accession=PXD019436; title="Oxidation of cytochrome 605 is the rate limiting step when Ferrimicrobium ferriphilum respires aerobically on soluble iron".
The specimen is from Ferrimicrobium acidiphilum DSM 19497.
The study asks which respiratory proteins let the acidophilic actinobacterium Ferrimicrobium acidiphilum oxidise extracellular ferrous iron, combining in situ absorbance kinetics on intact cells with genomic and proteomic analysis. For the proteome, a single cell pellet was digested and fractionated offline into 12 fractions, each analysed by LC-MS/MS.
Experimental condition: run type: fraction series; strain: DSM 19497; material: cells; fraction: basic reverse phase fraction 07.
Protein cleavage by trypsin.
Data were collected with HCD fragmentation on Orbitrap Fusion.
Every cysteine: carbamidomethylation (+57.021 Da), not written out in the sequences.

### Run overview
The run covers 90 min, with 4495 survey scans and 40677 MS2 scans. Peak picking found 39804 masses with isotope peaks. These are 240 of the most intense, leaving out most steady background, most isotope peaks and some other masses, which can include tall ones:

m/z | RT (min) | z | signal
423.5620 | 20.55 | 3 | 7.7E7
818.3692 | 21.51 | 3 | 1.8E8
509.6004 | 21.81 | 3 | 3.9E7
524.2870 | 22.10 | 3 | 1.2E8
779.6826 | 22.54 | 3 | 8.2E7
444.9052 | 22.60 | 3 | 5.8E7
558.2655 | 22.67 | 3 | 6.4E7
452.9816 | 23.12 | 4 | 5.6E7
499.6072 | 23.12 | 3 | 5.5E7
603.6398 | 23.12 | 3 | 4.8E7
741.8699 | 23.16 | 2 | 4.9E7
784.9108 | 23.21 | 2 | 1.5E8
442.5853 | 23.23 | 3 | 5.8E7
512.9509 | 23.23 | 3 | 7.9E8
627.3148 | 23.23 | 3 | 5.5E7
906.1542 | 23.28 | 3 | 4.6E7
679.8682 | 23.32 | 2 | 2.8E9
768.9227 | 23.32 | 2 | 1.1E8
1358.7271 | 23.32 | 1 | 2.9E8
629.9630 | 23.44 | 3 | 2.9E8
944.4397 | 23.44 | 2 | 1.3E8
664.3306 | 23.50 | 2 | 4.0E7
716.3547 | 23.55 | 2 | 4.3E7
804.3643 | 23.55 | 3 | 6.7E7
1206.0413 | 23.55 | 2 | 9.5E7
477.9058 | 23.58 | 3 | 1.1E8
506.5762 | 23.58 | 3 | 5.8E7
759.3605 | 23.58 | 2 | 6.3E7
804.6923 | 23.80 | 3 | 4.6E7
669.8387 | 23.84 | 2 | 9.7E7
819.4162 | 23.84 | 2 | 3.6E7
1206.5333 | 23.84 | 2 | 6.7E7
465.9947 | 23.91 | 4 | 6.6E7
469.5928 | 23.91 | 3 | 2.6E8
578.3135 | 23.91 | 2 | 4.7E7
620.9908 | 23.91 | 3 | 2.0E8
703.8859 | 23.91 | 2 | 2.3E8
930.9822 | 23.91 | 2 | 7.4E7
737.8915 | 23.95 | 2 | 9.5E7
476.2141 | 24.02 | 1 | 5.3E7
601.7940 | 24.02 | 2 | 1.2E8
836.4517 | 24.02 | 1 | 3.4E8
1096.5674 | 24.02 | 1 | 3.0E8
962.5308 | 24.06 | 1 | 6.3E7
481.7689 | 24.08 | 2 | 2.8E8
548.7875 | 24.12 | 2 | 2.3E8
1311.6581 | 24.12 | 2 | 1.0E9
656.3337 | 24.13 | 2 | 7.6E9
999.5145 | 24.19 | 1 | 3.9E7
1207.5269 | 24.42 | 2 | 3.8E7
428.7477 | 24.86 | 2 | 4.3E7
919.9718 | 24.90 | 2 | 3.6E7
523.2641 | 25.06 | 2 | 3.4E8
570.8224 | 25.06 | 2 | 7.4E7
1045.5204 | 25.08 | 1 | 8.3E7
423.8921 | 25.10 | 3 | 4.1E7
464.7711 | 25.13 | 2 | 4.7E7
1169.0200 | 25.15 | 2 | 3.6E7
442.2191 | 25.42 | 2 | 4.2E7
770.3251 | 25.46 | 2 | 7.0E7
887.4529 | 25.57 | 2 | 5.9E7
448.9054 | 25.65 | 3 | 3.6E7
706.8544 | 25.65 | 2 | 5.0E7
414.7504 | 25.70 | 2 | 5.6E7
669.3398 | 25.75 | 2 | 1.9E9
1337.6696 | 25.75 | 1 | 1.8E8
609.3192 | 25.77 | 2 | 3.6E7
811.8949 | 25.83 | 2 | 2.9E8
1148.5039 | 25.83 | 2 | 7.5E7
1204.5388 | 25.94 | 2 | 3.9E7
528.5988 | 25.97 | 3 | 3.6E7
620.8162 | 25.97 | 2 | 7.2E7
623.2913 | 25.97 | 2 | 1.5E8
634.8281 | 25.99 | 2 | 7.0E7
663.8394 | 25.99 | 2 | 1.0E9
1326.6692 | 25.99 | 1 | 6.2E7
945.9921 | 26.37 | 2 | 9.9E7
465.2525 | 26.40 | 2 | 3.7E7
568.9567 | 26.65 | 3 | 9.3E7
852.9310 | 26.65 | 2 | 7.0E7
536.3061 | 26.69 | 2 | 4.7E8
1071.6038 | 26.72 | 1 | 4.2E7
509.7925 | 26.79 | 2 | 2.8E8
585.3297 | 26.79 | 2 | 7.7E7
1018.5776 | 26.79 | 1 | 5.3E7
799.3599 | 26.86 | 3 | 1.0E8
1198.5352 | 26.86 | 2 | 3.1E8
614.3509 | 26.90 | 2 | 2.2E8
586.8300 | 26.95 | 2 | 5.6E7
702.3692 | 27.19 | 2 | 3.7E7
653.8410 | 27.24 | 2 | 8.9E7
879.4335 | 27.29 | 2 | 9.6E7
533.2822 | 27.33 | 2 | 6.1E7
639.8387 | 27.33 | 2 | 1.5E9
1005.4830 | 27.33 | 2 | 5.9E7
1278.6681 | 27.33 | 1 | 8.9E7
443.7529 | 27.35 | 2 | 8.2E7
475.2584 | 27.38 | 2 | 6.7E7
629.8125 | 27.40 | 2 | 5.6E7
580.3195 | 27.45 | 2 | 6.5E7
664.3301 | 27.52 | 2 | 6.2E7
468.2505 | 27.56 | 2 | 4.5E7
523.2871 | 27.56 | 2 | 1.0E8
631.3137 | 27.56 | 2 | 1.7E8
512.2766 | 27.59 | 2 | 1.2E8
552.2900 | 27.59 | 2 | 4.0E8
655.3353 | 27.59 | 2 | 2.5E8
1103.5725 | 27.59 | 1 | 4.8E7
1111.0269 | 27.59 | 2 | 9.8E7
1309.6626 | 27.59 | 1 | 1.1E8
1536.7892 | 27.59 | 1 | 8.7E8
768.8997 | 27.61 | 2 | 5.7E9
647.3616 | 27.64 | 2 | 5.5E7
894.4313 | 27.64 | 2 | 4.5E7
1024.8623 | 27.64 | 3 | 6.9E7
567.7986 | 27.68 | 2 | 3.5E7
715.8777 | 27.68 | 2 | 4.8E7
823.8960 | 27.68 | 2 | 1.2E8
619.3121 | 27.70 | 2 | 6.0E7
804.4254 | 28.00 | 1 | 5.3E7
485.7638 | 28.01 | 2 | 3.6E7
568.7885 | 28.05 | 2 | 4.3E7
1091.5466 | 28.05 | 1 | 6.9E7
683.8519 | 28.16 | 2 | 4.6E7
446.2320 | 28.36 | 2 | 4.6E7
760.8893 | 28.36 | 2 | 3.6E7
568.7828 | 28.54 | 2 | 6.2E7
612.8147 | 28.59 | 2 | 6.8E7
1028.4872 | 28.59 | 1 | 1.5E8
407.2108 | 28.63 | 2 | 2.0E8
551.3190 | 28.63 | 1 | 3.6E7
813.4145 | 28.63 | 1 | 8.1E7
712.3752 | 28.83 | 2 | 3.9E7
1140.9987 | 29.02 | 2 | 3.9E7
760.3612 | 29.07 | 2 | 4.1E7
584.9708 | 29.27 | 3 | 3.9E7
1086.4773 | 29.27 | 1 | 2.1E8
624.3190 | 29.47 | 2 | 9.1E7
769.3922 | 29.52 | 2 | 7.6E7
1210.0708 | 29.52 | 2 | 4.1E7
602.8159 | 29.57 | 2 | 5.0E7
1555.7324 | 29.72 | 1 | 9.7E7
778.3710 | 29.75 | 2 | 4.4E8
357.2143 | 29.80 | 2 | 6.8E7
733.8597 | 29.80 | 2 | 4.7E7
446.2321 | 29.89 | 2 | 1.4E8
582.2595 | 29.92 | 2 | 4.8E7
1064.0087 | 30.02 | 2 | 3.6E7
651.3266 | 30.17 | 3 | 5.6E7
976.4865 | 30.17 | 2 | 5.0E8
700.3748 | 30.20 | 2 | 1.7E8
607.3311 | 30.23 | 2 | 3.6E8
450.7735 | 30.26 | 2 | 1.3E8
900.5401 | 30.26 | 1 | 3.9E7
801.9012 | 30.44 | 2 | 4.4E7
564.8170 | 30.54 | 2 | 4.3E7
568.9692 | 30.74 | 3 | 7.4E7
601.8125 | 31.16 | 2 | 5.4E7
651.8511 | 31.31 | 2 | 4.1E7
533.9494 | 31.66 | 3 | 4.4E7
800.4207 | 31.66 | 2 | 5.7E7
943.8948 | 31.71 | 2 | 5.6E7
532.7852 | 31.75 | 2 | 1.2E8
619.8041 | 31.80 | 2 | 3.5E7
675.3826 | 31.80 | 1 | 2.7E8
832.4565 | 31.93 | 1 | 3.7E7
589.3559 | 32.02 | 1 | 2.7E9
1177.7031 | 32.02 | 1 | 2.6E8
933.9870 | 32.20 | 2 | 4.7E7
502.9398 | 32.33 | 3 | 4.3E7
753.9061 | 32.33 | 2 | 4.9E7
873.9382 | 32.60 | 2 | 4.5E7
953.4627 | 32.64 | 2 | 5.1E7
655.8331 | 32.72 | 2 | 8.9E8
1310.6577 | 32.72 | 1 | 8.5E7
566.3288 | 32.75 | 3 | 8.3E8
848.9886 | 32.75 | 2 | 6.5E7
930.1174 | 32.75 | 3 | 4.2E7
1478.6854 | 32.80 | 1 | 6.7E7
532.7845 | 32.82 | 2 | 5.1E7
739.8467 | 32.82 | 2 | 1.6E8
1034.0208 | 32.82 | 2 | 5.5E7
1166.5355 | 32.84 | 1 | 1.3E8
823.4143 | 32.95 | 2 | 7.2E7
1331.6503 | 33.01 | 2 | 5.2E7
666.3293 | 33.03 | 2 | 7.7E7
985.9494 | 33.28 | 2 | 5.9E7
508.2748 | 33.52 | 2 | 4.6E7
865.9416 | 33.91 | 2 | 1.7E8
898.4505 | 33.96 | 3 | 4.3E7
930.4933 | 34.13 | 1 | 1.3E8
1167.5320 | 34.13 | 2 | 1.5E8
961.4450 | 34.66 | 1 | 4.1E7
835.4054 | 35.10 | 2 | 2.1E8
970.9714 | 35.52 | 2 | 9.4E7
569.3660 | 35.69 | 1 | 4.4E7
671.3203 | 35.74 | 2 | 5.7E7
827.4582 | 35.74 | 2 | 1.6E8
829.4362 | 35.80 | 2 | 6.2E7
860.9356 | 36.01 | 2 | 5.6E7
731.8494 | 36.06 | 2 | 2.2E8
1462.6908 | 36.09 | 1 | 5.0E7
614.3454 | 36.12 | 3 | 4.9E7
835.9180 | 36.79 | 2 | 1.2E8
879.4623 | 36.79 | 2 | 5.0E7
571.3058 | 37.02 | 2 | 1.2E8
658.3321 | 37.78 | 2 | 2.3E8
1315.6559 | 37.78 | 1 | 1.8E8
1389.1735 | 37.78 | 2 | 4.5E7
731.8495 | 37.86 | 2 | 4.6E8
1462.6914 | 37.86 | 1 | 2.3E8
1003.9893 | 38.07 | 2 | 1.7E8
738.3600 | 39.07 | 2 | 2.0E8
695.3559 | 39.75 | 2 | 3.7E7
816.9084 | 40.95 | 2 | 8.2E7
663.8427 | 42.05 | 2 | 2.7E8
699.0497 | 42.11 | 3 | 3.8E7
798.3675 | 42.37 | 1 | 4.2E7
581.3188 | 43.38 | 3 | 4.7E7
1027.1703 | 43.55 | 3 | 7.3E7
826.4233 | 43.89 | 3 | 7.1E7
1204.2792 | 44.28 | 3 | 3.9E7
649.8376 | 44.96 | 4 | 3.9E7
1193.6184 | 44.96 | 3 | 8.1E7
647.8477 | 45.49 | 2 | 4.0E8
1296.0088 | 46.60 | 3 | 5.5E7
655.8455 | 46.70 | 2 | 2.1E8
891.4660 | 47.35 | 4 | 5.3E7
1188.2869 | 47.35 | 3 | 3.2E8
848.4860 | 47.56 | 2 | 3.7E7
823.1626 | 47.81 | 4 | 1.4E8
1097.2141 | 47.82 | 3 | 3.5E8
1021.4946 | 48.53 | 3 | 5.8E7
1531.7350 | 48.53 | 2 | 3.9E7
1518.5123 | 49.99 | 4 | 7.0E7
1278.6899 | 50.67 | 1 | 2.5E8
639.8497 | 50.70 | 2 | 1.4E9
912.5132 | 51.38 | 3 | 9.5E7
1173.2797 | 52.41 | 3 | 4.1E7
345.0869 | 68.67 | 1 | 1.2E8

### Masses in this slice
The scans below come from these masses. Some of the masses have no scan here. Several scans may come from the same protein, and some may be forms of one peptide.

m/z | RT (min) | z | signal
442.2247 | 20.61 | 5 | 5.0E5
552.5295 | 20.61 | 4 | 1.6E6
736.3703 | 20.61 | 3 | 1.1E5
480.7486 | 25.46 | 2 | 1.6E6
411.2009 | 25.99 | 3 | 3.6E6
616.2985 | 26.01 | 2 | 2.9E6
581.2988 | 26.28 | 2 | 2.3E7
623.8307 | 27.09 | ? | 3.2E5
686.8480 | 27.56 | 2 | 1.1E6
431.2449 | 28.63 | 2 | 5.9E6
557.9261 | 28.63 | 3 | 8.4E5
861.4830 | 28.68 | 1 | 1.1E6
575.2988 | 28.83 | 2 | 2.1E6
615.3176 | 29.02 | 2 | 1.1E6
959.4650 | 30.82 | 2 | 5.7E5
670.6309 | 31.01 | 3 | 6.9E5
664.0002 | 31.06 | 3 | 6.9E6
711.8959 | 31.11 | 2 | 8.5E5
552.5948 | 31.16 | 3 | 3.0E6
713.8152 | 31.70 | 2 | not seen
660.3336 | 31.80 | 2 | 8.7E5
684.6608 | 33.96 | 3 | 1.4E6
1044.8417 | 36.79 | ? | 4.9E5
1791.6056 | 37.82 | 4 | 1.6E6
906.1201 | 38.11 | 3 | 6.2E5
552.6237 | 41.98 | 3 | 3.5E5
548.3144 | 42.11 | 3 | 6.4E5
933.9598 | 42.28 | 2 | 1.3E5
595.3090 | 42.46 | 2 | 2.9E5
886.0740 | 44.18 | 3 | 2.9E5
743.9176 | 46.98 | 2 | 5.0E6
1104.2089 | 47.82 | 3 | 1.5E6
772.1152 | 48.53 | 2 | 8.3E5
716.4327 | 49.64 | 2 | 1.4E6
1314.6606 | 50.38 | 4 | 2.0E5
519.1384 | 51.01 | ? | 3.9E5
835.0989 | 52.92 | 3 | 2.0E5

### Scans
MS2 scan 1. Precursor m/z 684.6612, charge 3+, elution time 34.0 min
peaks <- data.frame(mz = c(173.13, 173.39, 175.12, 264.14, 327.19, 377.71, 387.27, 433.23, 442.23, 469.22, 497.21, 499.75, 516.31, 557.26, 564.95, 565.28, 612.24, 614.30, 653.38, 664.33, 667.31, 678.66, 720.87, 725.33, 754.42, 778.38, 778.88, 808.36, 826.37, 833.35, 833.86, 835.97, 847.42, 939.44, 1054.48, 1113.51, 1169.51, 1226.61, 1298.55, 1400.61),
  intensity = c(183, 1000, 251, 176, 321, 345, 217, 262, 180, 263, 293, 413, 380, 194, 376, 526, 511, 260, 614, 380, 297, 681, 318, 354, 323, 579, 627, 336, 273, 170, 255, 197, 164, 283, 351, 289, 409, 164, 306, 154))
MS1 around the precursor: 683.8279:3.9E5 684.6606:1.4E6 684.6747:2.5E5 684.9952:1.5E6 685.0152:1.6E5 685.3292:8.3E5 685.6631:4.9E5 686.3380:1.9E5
Peak annotations: y1+ at 175.12, y3+ at 387.27, y4+ at 516.31, y5+ at 653.38, y5++ at 327.19, y6+ at 754.42, y6++ at 377.71, y7++ at 442.23, y8++ at 499.75, y9+ at 1113.51, y9++ at 557.26, y10+ at 1226.61, y11++ at 664.33, y12++ at 720.87, y13++ at 778.38, y14+++ at 564.95, b4+ at 497.21, b5+ at 612.24, b6+ at 725.33, b7+ at 826.37, b8+ at 939.44, b9+ at 1054.48, b10+ at 1169.51, b11+ at 1298.55, b14++ at 833.35, y7-H2O++ at 433.23, b7-H2O+ at 808.36, a4+ at 469.22, precursor-H2O+++ at 678.66, y14+++ 13C at 565.28, y13++ 13C at 778.88, b14++ 13C at 833.86
Leading candidate: (pyro)-QTFHDLTLDDETHEVLR
Match confidence: 99%
Alternatives: none

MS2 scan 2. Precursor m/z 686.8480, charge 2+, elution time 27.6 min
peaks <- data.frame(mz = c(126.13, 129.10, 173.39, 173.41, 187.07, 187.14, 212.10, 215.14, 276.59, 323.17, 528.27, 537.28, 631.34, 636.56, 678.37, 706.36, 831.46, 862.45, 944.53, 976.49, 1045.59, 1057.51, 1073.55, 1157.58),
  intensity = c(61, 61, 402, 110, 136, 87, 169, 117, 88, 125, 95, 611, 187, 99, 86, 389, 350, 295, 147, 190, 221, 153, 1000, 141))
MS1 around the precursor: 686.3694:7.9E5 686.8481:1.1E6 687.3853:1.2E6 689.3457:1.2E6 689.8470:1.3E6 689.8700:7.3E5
Peak annotations: y6+ at 706.36, y8+ at 862.45, y9+ at 976.49, y10+ at 1073.55, y10++ at 537.28, b2+ at 187.07, y1-H2O+ at 129.10, y10-H2O++ at 528.27, internal TL-CO at 187.14, internal PN at 212.10, internal TL at 215.14
Leading candidate: DAIPNGVTLCNAK
Match confidence: 90%
Alternatives: none

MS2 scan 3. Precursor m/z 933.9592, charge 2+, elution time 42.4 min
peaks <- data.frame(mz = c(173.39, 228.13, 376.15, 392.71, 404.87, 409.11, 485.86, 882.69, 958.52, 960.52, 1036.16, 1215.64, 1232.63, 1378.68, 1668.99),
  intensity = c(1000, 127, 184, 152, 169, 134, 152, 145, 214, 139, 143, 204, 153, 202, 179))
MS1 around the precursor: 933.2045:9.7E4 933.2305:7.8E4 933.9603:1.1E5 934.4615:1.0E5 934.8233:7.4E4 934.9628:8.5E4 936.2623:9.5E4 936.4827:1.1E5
Peak annotations: y8+ at 958.52, y10+ at 1215.64, y11+ at 1378.68, b3+ at 376.15
Leading candidate: PDYLYEQGILEELER
Match confidence: 90%
Alternatives: none

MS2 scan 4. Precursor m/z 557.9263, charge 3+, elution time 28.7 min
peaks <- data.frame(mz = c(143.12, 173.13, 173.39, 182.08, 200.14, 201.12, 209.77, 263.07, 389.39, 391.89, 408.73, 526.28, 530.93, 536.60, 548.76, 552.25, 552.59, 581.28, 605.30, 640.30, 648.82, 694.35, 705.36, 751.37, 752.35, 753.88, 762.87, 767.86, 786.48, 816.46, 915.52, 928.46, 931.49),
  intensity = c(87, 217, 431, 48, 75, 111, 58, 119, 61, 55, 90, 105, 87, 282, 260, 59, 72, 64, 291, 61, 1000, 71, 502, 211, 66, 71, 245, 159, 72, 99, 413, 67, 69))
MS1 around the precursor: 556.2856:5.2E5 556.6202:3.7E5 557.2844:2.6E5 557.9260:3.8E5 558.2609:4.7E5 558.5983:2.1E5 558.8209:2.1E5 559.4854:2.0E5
Peak annotations: y9++ at 548.76, y10++ at 605.30, y11++ at 648.82, y12++ at 705.36, y13++ at 762.87, b2+ at 263.07, y11-NH3++ at 640.30, precursor-CH4SO+++ at 536.60, precursor-NH3+++ at 552.25, internal LS-CO at 173.13, internal LS at 201.12, precursor-NH3+++ 13C at 552.59
Leading candidate: M(ox)DLSLSSEAEDFRR
Match confidence: 90%
Alternatives: none

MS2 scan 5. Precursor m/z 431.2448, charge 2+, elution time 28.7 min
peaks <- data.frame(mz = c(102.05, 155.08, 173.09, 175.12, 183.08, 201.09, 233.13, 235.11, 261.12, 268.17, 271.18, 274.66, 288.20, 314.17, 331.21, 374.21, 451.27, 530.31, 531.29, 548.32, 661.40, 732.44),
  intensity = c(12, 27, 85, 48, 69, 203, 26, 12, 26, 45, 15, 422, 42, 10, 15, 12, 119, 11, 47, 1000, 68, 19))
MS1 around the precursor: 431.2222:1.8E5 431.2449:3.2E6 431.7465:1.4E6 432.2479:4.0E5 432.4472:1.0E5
Peak annotations: y1+ at 175.12, y2+ at 288.20, y3+ at 451.27, y4+ at 548.32, y4++ at 274.66, y5+ at 661.40, y5++ at 331.21, y6+ at 732.44, b2+ at 201.09, b3+ at 314.17, y2-NH3+ at 271.18, y4-H2O+ at 530.31, y4-NH3+ at 531.29, b2-H2O+ at 183.08, a1+ at 102.05, a2+ at 173.09, internal PY-CO at 233.13, internal PY at 261.12, internal IPY at 374.21
Leading candidate: EAIPYLR
Match confidence: 95%
Alternatives: EALPYIR - 5%
Leucine and isoleucine cannot be told apart here.

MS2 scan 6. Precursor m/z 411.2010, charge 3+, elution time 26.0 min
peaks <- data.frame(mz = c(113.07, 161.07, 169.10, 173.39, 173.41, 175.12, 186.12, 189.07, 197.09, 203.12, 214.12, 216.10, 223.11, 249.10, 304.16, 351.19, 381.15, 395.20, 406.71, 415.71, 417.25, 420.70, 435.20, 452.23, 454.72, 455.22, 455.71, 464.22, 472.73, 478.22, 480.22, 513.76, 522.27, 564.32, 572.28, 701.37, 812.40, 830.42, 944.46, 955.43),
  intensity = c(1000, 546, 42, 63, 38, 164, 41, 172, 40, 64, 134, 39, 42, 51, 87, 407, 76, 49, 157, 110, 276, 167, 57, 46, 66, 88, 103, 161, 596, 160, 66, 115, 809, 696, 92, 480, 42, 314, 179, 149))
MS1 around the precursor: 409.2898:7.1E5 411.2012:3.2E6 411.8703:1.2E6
Peak annotations: y1+ at 175.12, y2+ at 304.16, y3+ at 417.25, y4+ at 564.32, y5+ at 701.37, y5++ at 351.19, y6+ at 830.42, y6++ at 415.71, y7+ at 944.46, y7++ at 472.73, y8++ at 522.27, b2+ at 189.07, y6-H2O++ at 406.71, y7-NH3++ at 464.22, y8-NH3++ at 513.76, a2+ at 161.07, internal VN-CO at 186.12, internal VN at 214.12, internal NEH at 381.15, internal VNEH at 480.22
Leading candidate: GMVNEHFLER
Match confidence: 99%
Alternatives: none

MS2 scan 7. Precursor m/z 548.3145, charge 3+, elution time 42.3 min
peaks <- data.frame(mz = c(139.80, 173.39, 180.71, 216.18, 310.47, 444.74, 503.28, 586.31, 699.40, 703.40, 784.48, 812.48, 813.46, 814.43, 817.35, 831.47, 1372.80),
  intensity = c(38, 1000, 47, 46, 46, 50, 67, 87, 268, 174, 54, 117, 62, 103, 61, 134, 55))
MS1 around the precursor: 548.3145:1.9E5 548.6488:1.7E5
Peak annotations: y5+ at 503.28, y7+ at 703.40, y8+ at 831.47, b6+ at 586.31, b7+ at 699.40, b8+ at 812.48, y8-H2O+ at 813.46, y8-NH3+ at 814.43
Leading candidate: RAGPFGLLQSLADGIK
Match confidence: 90%
Alternatives: none

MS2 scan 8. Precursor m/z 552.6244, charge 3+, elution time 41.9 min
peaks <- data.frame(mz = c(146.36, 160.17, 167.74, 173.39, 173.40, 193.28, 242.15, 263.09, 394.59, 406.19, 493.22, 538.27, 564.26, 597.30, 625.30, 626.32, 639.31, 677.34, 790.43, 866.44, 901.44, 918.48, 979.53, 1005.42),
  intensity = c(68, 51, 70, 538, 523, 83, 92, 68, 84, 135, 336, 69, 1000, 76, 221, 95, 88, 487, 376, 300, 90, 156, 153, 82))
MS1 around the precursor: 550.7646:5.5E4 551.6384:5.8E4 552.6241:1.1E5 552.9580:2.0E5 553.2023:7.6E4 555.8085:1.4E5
Peak annotations: y3+ at 406.19, y4+ at 493.22, y5+ at 564.26, y6+ at 677.34, y7+ at 790.43, y8+ at 918.48, b6+ at 625.30, b8+ at 866.44, b9+ at 979.53, internal LQ at 242.15
Leading candidate: VGYAYALQLIASCAR
Match confidence: 99%
Alternatives: none

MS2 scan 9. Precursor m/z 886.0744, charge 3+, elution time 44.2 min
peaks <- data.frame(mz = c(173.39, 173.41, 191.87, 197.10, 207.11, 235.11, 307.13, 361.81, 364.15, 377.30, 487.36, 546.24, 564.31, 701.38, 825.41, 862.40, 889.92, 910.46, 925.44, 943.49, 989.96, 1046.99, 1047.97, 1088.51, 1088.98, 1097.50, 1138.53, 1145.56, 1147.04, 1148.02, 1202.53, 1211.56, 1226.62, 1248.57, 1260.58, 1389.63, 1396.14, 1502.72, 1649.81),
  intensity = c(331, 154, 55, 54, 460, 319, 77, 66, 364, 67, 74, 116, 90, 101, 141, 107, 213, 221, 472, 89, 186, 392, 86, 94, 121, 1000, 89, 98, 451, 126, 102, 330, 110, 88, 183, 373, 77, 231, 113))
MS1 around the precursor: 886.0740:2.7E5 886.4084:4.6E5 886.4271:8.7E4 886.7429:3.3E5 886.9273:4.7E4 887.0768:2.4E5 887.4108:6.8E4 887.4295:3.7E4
Peak annotations: y4+ at 564.31, y5+ at 701.38, y7+ at 943.49, y9+ at 1145.56, y10+ at 1260.58, y11+ at 1389.63, y12+ at 1502.72, y13++ at 825.41, y14++ at 889.92, y15++ at 925.44, y16++ at 989.96, y17++ at 1046.99, y18++ at 1097.50, y19++ at 1147.04, y20++ at 1211.56, b2+ at 235.11, b3+ at 364.15, y18-H2O++ at 1088.51, y18-NH3++ at 1088.98, y19-NH3++ at 1138.53, a2+ at 207.11
Leading candidate: SFEVTNEAEFIEDSDLEHLFER
Match confidence: 99%
Alternatives: none

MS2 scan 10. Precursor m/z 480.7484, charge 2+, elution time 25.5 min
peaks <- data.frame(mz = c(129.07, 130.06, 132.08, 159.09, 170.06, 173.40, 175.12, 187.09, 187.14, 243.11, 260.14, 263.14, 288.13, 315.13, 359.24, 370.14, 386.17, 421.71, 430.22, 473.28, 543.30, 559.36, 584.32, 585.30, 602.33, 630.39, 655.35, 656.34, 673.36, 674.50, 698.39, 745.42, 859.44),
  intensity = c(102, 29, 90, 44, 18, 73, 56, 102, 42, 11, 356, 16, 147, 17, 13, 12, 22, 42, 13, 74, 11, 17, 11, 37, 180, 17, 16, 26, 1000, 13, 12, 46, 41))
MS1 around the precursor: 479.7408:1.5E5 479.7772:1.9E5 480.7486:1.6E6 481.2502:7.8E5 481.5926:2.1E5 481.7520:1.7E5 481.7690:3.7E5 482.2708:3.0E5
Peak annotations: y1+ at 175.12, y3+ at 359.24, y4+ at 473.28, y5+ at 602.33, y6+ at 673.36, y7+ at 859.44, y7++ at 430.22, b2+ at 288.13, y5-H2O+ at 584.32, y5-NH3+ at 585.30, y6-H2O+ at 655.35, y6-NH3+ at 656.34, y7-NH3++ at 421.71, a2+ at 260.14, internal AEN at 315.13, internal AENA at 386.17, W immonium at 159.09
Leading candidate: TWAENALR
Match confidence: 99%
Alternatives: none

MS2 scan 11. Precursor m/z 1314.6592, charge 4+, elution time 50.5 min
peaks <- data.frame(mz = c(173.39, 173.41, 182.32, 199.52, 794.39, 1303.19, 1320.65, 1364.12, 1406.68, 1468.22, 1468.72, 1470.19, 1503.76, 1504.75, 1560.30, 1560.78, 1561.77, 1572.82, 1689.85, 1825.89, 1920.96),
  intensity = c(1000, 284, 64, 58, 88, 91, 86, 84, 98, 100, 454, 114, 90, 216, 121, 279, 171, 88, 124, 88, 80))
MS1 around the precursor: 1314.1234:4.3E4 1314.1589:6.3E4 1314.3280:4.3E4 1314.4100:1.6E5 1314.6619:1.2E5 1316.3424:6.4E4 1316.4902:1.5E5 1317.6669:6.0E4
Peak annotations: none made
Leading candidate: no confident match

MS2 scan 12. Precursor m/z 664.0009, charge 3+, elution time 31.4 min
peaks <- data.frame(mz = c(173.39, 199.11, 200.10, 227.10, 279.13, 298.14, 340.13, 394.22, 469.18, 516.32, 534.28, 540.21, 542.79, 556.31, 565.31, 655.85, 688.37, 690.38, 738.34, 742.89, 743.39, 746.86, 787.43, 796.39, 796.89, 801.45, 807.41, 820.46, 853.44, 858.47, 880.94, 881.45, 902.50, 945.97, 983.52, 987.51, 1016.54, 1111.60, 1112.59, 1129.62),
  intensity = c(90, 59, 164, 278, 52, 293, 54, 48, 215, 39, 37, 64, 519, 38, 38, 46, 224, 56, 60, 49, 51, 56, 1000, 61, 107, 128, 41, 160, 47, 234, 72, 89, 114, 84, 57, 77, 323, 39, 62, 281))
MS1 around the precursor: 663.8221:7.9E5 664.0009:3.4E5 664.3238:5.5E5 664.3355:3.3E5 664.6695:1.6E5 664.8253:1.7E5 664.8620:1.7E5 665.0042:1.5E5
Peak annotations: y13++ at 746.86, y14++ at 796.39, y17++ at 945.97, y13-NH3++ at 738.34, y14++ 13C at 796.89
Leading candidate: VGELVQLDKGDVDFDGQR
Match confidence: 60%
Alternatives: none
Likely co-fragmented peptide: AQINTIGDLVER, 2+, precursor 664.86. Ions: b2+ at 200.10, y4+ at 516.32, y6+ at 688.37, y7+ at 801.45, y8+ at 902.50, y9+ at 1016.54, y10+ at 1129.62

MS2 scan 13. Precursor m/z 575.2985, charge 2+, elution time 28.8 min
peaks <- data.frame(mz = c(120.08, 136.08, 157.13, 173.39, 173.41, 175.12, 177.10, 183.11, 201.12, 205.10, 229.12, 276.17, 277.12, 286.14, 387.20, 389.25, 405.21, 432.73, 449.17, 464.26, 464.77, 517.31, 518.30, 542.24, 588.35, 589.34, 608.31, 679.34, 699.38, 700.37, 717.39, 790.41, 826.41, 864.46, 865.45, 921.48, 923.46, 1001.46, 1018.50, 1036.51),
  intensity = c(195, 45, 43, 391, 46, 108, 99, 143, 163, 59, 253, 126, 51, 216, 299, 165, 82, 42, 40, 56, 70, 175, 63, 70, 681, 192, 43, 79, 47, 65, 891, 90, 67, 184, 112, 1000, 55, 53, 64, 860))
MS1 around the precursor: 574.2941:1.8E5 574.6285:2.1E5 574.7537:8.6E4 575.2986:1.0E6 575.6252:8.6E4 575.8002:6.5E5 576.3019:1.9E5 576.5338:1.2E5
Peak annotations: y1+ at 175.12, y2+ at 276.17, y3+ at 389.25, y4+ at 517.31, y5+ at 588.35, y6+ at 717.39, y7+ at 864.46, y7++ at 432.73, y8+ at 921.48, y9+ at 1036.51, b2+ at 229.12, b3+ at 286.14, y6-H2O+ at 699.38, y9-H2O+ at 1018.50, a2+ at 201.12, internal GF-CO at 177.10, internal GF at 205.10, internal FE at 277.12, internal N(deam)GFE at 449.17, F immonium at 120.08
Leading candidate: LN(deam)GFEAQITR
Match confidence: 99%
Alternatives: none

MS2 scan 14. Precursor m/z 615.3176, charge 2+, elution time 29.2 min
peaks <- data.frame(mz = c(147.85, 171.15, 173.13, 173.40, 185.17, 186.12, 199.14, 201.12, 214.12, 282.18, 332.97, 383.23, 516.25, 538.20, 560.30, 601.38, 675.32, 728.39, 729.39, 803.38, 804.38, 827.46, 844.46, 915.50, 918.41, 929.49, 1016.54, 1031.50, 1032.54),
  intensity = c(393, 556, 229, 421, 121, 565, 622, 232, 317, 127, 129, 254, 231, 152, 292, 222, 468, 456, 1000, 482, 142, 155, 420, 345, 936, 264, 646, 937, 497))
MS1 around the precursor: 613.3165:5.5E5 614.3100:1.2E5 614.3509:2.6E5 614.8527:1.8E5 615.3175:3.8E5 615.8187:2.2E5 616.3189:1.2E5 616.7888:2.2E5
Peak annotations: y5+ at 560.30, y6+ at 675.32, y8+ at 803.38, y9+ at 918.41, y10+ at 1031.50, y10++ at 516.25, b2+ at 199.14, a2+ at 171.15
Leading candidate: VVIDGAN(deam)GAAWR
Match confidence: 90%
Alternatives: none

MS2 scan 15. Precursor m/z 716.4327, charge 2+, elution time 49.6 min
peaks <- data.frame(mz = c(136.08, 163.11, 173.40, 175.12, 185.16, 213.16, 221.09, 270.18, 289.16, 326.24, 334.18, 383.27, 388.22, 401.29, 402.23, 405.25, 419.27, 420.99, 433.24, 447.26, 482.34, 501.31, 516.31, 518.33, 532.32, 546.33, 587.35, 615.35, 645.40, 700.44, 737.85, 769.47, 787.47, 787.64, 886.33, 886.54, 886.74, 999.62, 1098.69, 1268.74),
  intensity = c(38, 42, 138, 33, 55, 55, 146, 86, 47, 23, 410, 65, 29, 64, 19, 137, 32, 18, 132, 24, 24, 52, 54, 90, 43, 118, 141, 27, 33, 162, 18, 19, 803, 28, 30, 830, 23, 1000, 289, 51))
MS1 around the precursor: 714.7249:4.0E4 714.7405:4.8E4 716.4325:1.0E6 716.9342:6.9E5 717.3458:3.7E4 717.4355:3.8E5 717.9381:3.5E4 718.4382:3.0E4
Peak annotations: y1+ at 175.12, y3+ at 401.29, y4+ at 516.31, y5+ at 587.35, y6+ at 700.44, y7+ at 787.47, y8+ at 886.54, y9+ at 999.62, y10+ at 1098.69, b2+ at 221.09, b3+ at 334.18, b4+ at 433.24, b5+ at 546.33, b6+ at 645.40, a4+ at 405.25, a5+ at 518.33, internal LV-CO at 185.16, internal LV at 213.16, internal GLV at 270.18, internal LVL at 326.24, internal GLVL at 383.27, Y immonium at 136.08
Leading candidate: YGLVLVSIADLIR
Match confidence: 99%
Alternatives: none

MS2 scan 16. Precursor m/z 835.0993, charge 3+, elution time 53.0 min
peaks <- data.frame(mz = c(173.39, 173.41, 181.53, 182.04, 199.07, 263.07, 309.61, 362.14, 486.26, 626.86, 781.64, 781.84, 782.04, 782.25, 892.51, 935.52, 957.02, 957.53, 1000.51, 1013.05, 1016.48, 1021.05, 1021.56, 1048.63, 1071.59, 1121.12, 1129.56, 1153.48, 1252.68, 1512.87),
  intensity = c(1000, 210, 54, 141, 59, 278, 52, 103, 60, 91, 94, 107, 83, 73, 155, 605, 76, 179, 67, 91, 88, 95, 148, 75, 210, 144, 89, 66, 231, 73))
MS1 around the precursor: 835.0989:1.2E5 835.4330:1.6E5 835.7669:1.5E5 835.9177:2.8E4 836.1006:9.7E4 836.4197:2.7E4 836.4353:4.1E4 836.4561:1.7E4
Peak annotations: y7+ at 935.52, y10+ at 1252.68, y10++ at 626.86, y12+ at 1512.87, y15++ at 892.51, y16++ at 957.02, y17++ at 1021.05, y18++ at 1071.59, y19++ at 1121.12, b2+ at 263.07, b3+ at 362.14, b2-CH4SO+ at 199.07
Leading candidate: DM(ox)VTQQ(deam)LGTFLGFIPHWNIIR
Match confidence: 75%
Alternatives: DM(ox)VTQ(deam)QLGTFLGFIPHWNIIR - 15%
Same sequence; the site is what is uncertain.

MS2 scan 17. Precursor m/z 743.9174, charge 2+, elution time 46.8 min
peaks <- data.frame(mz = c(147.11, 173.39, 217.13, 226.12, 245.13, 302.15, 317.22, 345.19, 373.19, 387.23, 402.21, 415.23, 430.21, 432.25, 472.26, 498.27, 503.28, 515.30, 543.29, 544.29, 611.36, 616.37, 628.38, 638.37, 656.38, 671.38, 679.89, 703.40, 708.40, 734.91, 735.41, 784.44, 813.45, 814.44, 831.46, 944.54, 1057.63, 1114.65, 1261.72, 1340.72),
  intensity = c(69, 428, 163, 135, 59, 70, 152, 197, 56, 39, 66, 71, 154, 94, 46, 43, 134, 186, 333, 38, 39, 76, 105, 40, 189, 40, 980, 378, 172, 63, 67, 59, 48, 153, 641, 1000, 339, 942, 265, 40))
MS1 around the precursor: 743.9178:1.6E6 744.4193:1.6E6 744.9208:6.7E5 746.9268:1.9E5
Against scan 7, the neutral mass is about 156.10 Da lighter. Recurring here: scan 7's y5+, y7+ and y8+. Moved by the same mass: that scan's b6+ to 430.21 (b5+ here), b7+ to 543.29 (b6+ here), b8+ to 656.38 (b7+ here).
Peak annotations: y1+ at 147.11, y3+ at 317.22, y4+ at 432.25, y5+ at 503.28, y6+ at 616.37, y7+ at 703.40, y8+ at 831.46, y9+ at 944.54, y10+ at 1057.63, y11+ at 1114.65, y12+ at 1261.72, y13++ at 679.89, y14++ at 708.40, b3+ at 226.12, b4+ at 373.19, b5+ at 430.21, b6+ at 543.29, b7+ at 656.38, b8+ at 784.44, b14+ at 1340.72, y8-H2O+ at 813.45, y8-NH3+ at 814.44, y13-NH3++ at 671.38, b7-H2O+ at 638.37, a4+ at 345.19, a5+ at 402.21, a6+ at 515.30, a7+ at 628.38, precursor-H2O++ at 734.91, precursor-NH3++ at 735.41, internal PF-CO at 217.13, internal PF at 245.13, internal GPF at 302.15, internal PFGL at 415.23
Leading candidate: AGPFGLLQSLADGIK
Match confidence: 99%
Alternatives: none

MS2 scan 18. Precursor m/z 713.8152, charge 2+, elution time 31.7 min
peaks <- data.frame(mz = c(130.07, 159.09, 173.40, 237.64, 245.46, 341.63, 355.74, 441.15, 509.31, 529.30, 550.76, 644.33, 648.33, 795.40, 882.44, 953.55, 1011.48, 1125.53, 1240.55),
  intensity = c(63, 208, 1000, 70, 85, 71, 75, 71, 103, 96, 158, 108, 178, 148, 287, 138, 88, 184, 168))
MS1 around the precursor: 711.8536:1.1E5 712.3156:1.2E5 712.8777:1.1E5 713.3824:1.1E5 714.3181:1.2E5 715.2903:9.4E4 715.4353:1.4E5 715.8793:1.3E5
Peak annotations: y6+ at 648.33, y7+ at 795.40, y8+ at 882.44, y9+ at 1011.48, y10+ at 1125.53, y11+ at 1240.55, W immonium at 159.09
Leading candidate: WDNQ(deam)SFSSLADR
Match confidence: 90%
Alternatives: WDN(deam)QSFSSLADR - 5%
Same sequence; the site is what is uncertain.

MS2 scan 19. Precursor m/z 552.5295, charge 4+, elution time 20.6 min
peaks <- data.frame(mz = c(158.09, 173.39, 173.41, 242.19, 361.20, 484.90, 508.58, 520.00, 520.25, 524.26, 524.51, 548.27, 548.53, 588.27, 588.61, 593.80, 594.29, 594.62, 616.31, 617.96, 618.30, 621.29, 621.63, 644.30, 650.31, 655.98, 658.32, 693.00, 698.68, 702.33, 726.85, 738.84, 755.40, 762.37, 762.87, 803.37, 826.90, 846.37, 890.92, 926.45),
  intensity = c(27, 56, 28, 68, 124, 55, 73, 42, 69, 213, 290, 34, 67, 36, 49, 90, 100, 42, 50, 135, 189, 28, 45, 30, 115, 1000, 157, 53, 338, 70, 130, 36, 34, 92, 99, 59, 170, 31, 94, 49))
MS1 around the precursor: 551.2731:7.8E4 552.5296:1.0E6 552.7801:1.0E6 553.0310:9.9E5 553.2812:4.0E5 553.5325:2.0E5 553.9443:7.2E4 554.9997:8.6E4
Peak annotations: y2+ at 361.20, y7+ at 846.37, y10++ at 593.80, y11++ at 658.32, y12++ at 726.85, y12+++ at 484.90, y13++ at 762.37, y13+++ at 508.58, y14++ at 826.90, y15++ at 890.92, y16++ at 926.45, y16+++ at 617.96, y17+++ at 655.98, y18+++ at 698.68, y18++++ at 524.26, b2+ at 242.19, b7+ at 755.40, b17+++ at 616.31, y1-NH3+ at 158.09, precursor-NH3++++ at 548.27, y18++++ 13C at 524.51, precursor-NH3++++ 13C at 548.53, y16+++ 13C at 618.30, y13++ 13C at 762.87
Leading candidate: IKNAQEAHEAIRPSGDEWR
Match confidence: 99%
Alternatives: none

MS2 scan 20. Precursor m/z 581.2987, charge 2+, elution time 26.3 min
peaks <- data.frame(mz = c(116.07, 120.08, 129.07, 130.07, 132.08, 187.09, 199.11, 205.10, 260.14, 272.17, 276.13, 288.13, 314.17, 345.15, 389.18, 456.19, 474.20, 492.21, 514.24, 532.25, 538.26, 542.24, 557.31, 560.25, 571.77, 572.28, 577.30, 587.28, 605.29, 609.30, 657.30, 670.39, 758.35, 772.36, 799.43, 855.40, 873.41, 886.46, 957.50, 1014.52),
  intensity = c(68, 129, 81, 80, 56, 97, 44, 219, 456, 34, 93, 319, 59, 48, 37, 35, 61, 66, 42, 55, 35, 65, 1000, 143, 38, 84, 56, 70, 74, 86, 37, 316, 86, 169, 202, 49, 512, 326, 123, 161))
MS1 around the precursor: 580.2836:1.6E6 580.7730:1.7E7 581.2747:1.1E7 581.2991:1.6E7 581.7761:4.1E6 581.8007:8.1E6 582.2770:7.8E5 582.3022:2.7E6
Peak annotations: y2+ at 272.17, y5+ at 557.31, y6+ at 670.39, y7+ at 799.43, y8+ at 886.46, y9+ at 957.50, y10+ at 1014.52, b2+ at 205.10, b3+ at 276.13, b5+ at 492.21, b6+ at 605.29, b2-H2O+ at 187.09, b4-H2O+ at 345.15, b5-H2O+ at 474.20, b6-H2O+ at 587.28, a6+ at 577.30, internal GA at 129.07, internal PT at 199.11, F immonium at 120.08
Leading candidate: FGASELPTSPR
Match confidence: 99%
Alternatives: none
Likely co-fragmented peptide: TWTYASHPTP, 2+, precursor 580.77. Ions: y1+ at 116.07, b2+ at 288.13, y3+ at 314.17, b3+ at 389.18, y5+ at 538.26, y6+ at 609.30, y7+ at 772.36, y8+ at 873.41

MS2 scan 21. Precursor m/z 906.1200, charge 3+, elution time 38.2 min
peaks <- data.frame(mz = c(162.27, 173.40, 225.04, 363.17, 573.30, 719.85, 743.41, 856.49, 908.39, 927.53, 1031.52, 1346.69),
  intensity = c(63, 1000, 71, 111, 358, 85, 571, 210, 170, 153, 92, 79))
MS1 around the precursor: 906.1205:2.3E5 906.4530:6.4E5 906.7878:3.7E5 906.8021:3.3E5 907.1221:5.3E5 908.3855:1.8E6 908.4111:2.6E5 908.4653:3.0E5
Peak annotations: y5+ at 573.30, y7+ at 743.41, y8+ at 856.49, y9+ at 927.53, b3+ at 363.17, b9+ at 1031.52
Leading candidate: AYQLQEQGLDTVEANEALGLPVDSR
Match confidence: 90%
Alternatives: none

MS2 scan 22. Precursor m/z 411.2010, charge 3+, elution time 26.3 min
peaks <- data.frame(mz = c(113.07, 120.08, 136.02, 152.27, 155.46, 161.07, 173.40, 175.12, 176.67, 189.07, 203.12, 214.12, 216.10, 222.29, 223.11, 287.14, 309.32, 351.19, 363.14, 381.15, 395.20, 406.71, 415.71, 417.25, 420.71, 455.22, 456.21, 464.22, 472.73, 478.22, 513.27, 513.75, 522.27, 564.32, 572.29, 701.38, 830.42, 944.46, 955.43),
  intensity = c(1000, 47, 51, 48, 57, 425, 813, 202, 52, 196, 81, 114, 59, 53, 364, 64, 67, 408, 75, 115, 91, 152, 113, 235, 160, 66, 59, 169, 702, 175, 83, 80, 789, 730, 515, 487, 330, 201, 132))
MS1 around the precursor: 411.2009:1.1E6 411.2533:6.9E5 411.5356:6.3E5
The same precursor as scan 6 and at about the same time. Recurring here: that scan's y4+, y5+, y5++, y6+, y6++, y7+, y7++ and y8++.
Peak annotations: y1+ at 175.12, y3+ at 417.25, y4+ at 564.32, y5+ at 701.38, y5++ at 351.19, y6+ at 830.42, y6++ at 415.71, y7+ at 944.46, y7++ at 472.73, y8++ at 522.27, b2+ at 189.07, y6-H2O++ at 406.71, y7-NH3++ at 464.22, y8-H2O++ at 513.27, y8-NH3++ at 513.75, b8-NH3++ at 456.21, a2+ at 161.07, internal VN at 214.12, internal NEH-H2O at 363.14, internal NEH at 381.15, F immonium at 120.08
Leading candidate: GMVNEHFLER
Match confidence: 99%
Alternatives: none

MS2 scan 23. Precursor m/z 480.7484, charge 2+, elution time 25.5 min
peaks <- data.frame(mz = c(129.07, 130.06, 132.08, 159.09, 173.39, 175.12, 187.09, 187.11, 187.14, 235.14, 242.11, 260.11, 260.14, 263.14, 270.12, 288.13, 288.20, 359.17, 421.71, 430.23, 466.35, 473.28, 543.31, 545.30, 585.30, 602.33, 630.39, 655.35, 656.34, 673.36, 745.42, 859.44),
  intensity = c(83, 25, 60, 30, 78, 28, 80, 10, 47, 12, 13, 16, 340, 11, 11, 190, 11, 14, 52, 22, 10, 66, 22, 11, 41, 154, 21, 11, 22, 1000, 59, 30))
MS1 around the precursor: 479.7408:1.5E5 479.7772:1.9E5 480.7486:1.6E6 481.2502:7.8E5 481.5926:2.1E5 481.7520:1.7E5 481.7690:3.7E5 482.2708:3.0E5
The same precursor as scan 10 and at about the same time. The peaks in common include that scan's b2+, y1+, y4+, y5+, y6+, y7+ and y7++.
Peak annotations: y1+ at 175.12, y2+ at 288.20, y4+ at 473.28, y5+ at 602.33, y6+ at 673.36, y7+ at 859.44, y7++ at 430.23, b2+ at 288.13, b3+ at 359.17, y5-NH3+ at 585.30, y6-H2O+ at 655.35, y6-NH3+ at 656.34, y7-NH3++ at 421.71, b2-H2O+ at 270.12, a2+ at 260.14, W immonium at 159.09
Leading candidate: TWAENALR
Match confidence: 99%
Alternatives: none

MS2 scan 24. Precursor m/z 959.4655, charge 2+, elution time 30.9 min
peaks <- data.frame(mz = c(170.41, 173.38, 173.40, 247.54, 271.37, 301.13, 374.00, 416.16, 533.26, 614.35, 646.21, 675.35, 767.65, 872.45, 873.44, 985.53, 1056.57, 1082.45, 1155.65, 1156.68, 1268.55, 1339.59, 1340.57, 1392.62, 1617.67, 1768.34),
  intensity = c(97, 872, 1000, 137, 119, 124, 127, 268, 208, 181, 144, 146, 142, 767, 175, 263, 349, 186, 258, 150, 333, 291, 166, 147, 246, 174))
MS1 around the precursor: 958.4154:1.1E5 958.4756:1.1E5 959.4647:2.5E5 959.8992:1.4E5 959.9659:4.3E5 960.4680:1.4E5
Peak annotations: y6+ at 614.35, y10+ at 872.45, y11+ at 985.53, y12+ at 1056.57, y13+ at 1155.65
Leading candidate: ETACDSVVAIGGGSPIDAAK
Match confidence: 90%
Alternatives: none

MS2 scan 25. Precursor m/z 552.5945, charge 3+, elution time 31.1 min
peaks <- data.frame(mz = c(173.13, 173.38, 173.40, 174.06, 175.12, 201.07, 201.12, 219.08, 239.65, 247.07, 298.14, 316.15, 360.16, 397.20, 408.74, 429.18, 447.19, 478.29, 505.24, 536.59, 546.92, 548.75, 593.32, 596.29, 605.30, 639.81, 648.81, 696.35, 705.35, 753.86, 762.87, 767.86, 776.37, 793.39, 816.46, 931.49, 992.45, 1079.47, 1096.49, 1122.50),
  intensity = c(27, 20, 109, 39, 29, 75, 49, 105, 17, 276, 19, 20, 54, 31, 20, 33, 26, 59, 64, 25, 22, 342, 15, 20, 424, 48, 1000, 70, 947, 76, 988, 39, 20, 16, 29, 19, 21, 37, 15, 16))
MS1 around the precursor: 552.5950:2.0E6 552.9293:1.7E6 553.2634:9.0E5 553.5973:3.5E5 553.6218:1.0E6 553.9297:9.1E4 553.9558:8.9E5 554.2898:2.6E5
Against scan 4, the neutral mass is about 16.00 Da lighter. The peaks in common include scan 4's y9++, y10++, y11++, y12++ and y13++. Moved by the same mass: that scan's b2+ to 247.07.
Peak annotations: y1+ at 175.12, y3+ at 478.29, y3++ at 239.65, y4+ at 593.32, y6+ at 793.39, y6++ at 397.20, y8++ at 505.24, y9+ at 1096.49, y9++ at 548.75, y10++ at 605.30, y11++ at 648.81, y12++ at 705.35, y13++ at 762.87, b2+ at 247.07, b3+ at 360.16, b4+ at 447.19, y6-NH3+ at 776.37, y8-NH3+ at 992.45, y9-NH3+ at 1079.47, y10-H2O++ at 596.29, y11-H2O++ at 639.81, y12-H2O++ at 696.35, y13-H2O++ at 753.86, b4-H2O+ at 429.18, a2+ at 219.08, precursor-NH3+++ at 546.92, internal LS-CO at 173.13, internal LS at 201.12, internal DLS-H2O at 298.14, internal DLS at 316.15
Leading candidate: MDLSLSSEAEDFRR
Match confidence: 99%
Alternatives: none

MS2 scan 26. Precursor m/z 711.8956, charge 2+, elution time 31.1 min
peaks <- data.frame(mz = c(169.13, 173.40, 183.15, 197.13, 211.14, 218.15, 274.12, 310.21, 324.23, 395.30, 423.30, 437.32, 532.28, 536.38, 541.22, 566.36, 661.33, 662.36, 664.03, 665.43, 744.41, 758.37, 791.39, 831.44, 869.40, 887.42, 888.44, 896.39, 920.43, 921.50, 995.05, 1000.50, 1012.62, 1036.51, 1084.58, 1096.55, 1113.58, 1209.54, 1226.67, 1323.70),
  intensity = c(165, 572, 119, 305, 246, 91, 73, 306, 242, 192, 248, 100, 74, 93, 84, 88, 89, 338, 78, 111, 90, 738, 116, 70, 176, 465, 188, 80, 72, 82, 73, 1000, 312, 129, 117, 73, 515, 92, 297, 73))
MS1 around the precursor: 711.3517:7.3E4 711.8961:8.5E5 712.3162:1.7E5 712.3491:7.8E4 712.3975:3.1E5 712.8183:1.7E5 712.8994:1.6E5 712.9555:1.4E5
Peak annotations: y2+ at 218.15, y5+ at 532.28, y7+ at 758.37, y8+ at 887.42, y9+ at 1000.50, y10+ at 1113.58, y11+ at 1226.67, y12+ at 1323.70, y12++ at 662.36, b2+ at 197.13, b3+ at 310.21, b4+ at 423.30, b5+ at 536.38, b6+ at 665.43, y8-H2O+ at 869.40, y10-NH3+ at 1096.55, a2+ at 169.13, a4+ at 395.30, internal PL-CO at 183.15, internal PL at 211.14, internal PLI at 324.23, internal PLIIE at 566.36
Leading candidate: VPLIIEPQ(deam)AENAK
Match confidence: 95%
Alternatives: none

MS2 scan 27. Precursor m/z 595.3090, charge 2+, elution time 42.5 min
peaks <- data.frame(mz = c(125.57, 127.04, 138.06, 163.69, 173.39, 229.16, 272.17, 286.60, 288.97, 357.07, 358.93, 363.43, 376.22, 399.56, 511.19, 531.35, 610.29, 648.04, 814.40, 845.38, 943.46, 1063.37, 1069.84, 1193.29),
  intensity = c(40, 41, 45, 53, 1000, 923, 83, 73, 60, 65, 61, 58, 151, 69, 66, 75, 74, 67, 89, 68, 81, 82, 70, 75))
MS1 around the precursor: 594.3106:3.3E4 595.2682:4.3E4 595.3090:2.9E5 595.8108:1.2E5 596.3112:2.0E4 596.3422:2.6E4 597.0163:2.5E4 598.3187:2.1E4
Peak annotations: y2+ at 229.16, y3+ at 376.22, b8+ at 814.40, b6-H2O+ at 610.29, b9-H2O+ at 943.46
Leading candidate: EVGVNESVFPL
Match confidence: 60%
Alternatives: none

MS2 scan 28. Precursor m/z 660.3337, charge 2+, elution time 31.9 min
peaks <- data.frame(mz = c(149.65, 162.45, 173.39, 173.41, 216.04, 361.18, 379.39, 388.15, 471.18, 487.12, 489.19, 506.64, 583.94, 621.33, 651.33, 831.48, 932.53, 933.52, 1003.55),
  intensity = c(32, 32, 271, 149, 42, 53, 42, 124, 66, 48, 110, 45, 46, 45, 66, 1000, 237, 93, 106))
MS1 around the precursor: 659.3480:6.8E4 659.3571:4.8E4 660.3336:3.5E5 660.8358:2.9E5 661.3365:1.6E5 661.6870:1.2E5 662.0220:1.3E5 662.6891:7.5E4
Peak annotations: y3+ at 361.18, y5+ at 621.33, y7+ at 831.48, y8+ at 932.53, y9+ at 1003.55, b4+ at 388.15, b5+ at 489.19, b5-H2O+ at 471.18, precursor-H2O++ at 651.33
Leading candidate: SDNATPLFLGER
Match confidence: 90%
Alternatives: none

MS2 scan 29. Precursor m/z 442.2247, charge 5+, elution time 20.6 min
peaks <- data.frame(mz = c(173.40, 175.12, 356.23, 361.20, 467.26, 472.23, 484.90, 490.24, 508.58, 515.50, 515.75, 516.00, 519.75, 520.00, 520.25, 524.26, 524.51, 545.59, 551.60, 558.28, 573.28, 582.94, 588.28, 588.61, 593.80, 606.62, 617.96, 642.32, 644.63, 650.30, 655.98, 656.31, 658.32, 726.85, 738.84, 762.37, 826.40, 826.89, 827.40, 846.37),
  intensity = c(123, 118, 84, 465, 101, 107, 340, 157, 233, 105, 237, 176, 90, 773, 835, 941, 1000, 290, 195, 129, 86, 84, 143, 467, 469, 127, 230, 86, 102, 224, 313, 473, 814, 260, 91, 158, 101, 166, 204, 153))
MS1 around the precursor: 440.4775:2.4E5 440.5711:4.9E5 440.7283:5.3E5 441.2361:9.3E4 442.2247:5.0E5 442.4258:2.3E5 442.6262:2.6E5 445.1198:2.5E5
Same neutral mass as scan 19, at another charge and at about the same time. Shared peaks include that scan's y11++, y12++, y12+++, y13++, y13+++, y14++, y16+++ and y17+++.
Peak annotations: y1+ at 175.12, y2+ at 361.20, y3+ at 490.24, y7+ at 846.37, y9++ at 558.28, y10++ at 593.80, y11++ at 658.32, y12++ at 726.85, y12+++ at 484.90, y13++ at 762.37, y13+++ at 508.58, y14++ at 826.89, y14+++ at 551.60, y16+++ at 617.96, y17+++ at 655.98, b3+ at 356.23, y3-H2O+ at 472.23, y17+++ 13C at 656.31, y14++ 13C at 827.40
Leading candidate: IKNAQEAHEAIRPSGDEWR
Match confidence: 99%
Alternatives: none

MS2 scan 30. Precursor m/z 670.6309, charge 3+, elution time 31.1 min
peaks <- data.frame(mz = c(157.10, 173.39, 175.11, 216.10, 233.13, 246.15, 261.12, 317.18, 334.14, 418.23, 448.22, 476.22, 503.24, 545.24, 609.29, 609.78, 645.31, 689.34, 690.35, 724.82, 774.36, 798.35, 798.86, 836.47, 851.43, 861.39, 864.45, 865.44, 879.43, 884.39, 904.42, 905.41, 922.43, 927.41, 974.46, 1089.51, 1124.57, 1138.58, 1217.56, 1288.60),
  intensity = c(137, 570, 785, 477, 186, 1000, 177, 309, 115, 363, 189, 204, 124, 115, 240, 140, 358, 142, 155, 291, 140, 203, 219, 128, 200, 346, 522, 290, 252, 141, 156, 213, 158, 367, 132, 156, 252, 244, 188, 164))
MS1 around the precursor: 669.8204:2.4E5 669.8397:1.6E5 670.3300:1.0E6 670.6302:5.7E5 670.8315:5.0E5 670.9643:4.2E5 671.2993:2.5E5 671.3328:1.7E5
Peak annotations: y5+ at 645.31, y6+ at 774.36, y7+ at 861.39, y8+ at 974.46, y9+ at 1089.51, y9++ at 545.24, y11+ at 1217.56, y11++ at 609.29, y12+ at 1288.60, y13++ at 724.82, y14++ at 798.35, y17++ at 927.41, b2+ at 157.10, y14++ 13C at 798.86
Leading candidate: GVSGNFCAGADLSEFGEHR
Match confidence: 99%
Alternatives: none

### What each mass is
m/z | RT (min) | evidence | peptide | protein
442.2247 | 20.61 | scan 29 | IKNAQEAHEAIRPSGDEWR | topA
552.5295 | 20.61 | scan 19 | IKNAQEAHEAIRPSGDEWR | topA
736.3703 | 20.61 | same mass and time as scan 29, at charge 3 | IKNAQEAHEAIRPSGDEWR | topA
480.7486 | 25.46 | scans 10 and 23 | TWAENALR | lspA1
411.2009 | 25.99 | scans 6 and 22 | GMVNEHFLER | Hydroxypyruvate reductase (A0A0D8FQ46)
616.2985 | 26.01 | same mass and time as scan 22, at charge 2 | GMVNEHFLER | Hydroxypyruvate reductase (A0A0D8FQ46)
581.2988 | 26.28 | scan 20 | FGASELPTSPR | topA
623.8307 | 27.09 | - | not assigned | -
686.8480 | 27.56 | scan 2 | DAIPNGVTLCNAK | Hydroxypyruvate reductase (A0A0D8FQ46)
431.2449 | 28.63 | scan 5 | EAIPYLR | topA
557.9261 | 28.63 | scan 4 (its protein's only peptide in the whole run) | M(ox)DLSLSSEAEDFRR | acrC (rests on one peptide)
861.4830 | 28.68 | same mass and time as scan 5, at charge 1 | EAIPYLR | topA
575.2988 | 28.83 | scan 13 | LN(deam)GFEAQITR | Hydroxypyruvate reductase (A0A0D8FQ46)
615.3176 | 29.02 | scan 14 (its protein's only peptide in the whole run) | VVIDGAN(deam)GAAWR | glmM (rests on one peptide)
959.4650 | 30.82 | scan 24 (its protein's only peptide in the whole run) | ETACDSVVAIGGGSPIDAAK | dhaT (rests on one peptide)
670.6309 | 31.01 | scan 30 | GVSGNFCAGADLSEFGEHR | paaF1
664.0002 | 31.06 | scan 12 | VGELVQLDKGDVDFDGQR (uncertain) | xerC2, if the peptide is right
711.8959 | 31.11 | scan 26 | VPLIIEPQ(deam)AENAK | ribBA
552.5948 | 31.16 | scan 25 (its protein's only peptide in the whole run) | MDLSLSSEAEDFRR | acrC (rests on one peptide)
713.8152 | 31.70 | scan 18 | WDNQ(deam)SFSSLADR (site uncertain) | Hydroxypyruvate reductase (A0A0D8FQ46)
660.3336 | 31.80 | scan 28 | SDNATPLFLGER | xerC2
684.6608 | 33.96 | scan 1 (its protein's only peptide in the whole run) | (pyro)-QTFHDLTLDDETHEVLR | tcrX (rests on one peptide)
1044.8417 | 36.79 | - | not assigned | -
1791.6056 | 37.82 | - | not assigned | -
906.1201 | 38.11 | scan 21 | AYQLQEQGLDTVEANEALGLPVDSR | ribBA
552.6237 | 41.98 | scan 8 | VGYAYALQLIASCAR | paaF1
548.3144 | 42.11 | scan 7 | RAGPFGLLQSLADGIK | nqo8
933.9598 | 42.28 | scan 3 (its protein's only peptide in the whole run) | PDYLYEQGILEELER | tsaE (rests on one peptide)
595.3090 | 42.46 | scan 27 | EVGVNESVFPL (uncertain) | NAD dependent epimerase/dehydratase family protein (A0A0D8FSM1), if the peptide is right
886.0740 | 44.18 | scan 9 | SFEVTNEAEFIEDSDLEHLFER | mprB
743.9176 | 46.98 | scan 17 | AGPFGLLQSLADGIK | nqo8
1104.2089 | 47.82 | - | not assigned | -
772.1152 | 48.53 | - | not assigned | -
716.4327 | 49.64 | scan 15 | YGLVLVSIADLIR | ribBA
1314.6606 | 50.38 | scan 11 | not assigned | -
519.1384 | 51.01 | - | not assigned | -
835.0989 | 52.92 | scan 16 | DM(ox)VTQQ(deam)LGTFLGFIPHWNIIR (site uncertain) | nqo8

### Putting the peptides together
- Scans 2, 6, 13, 18 and 22: 4 peptides of Hydroxypyruvate reductase (FEAC_28300, A0A0D8FQ46). These scans cover residues 75-87, 121-132, 150-159 and 198-207 of its 303 residues.
- Scans 5, 19, 20 and 29: 3 peptides of DNA topoisomerase 1 (topA, A0A0D8FUM1). These scans cover residues 349-359, 365-383 and 585-591 of its 862 residues.
- Scans 7, 16 and 17: 3 peptides of NADH-quinone oxidoreductase subunit H (nqo8, A0A0D8FWK4). These scans cover residues 56-71 and 192-212 of its 405 residues.
- Scans 8 and 30: 2 peptides of 2,3-dehydroadipyl-CoA hydratase (paaF1, A0A0D8FZ04). These scans cover residues 57-75 and 154-168 of its 248 residues.
- Scans 15, 21 and 26: 3 peptides of Riboflavin biosynthesis protein RibBA (ribBA, A0A0D8FSS6). These scans cover residues 186-198, 311-335 and 376-388 of its 404 residues.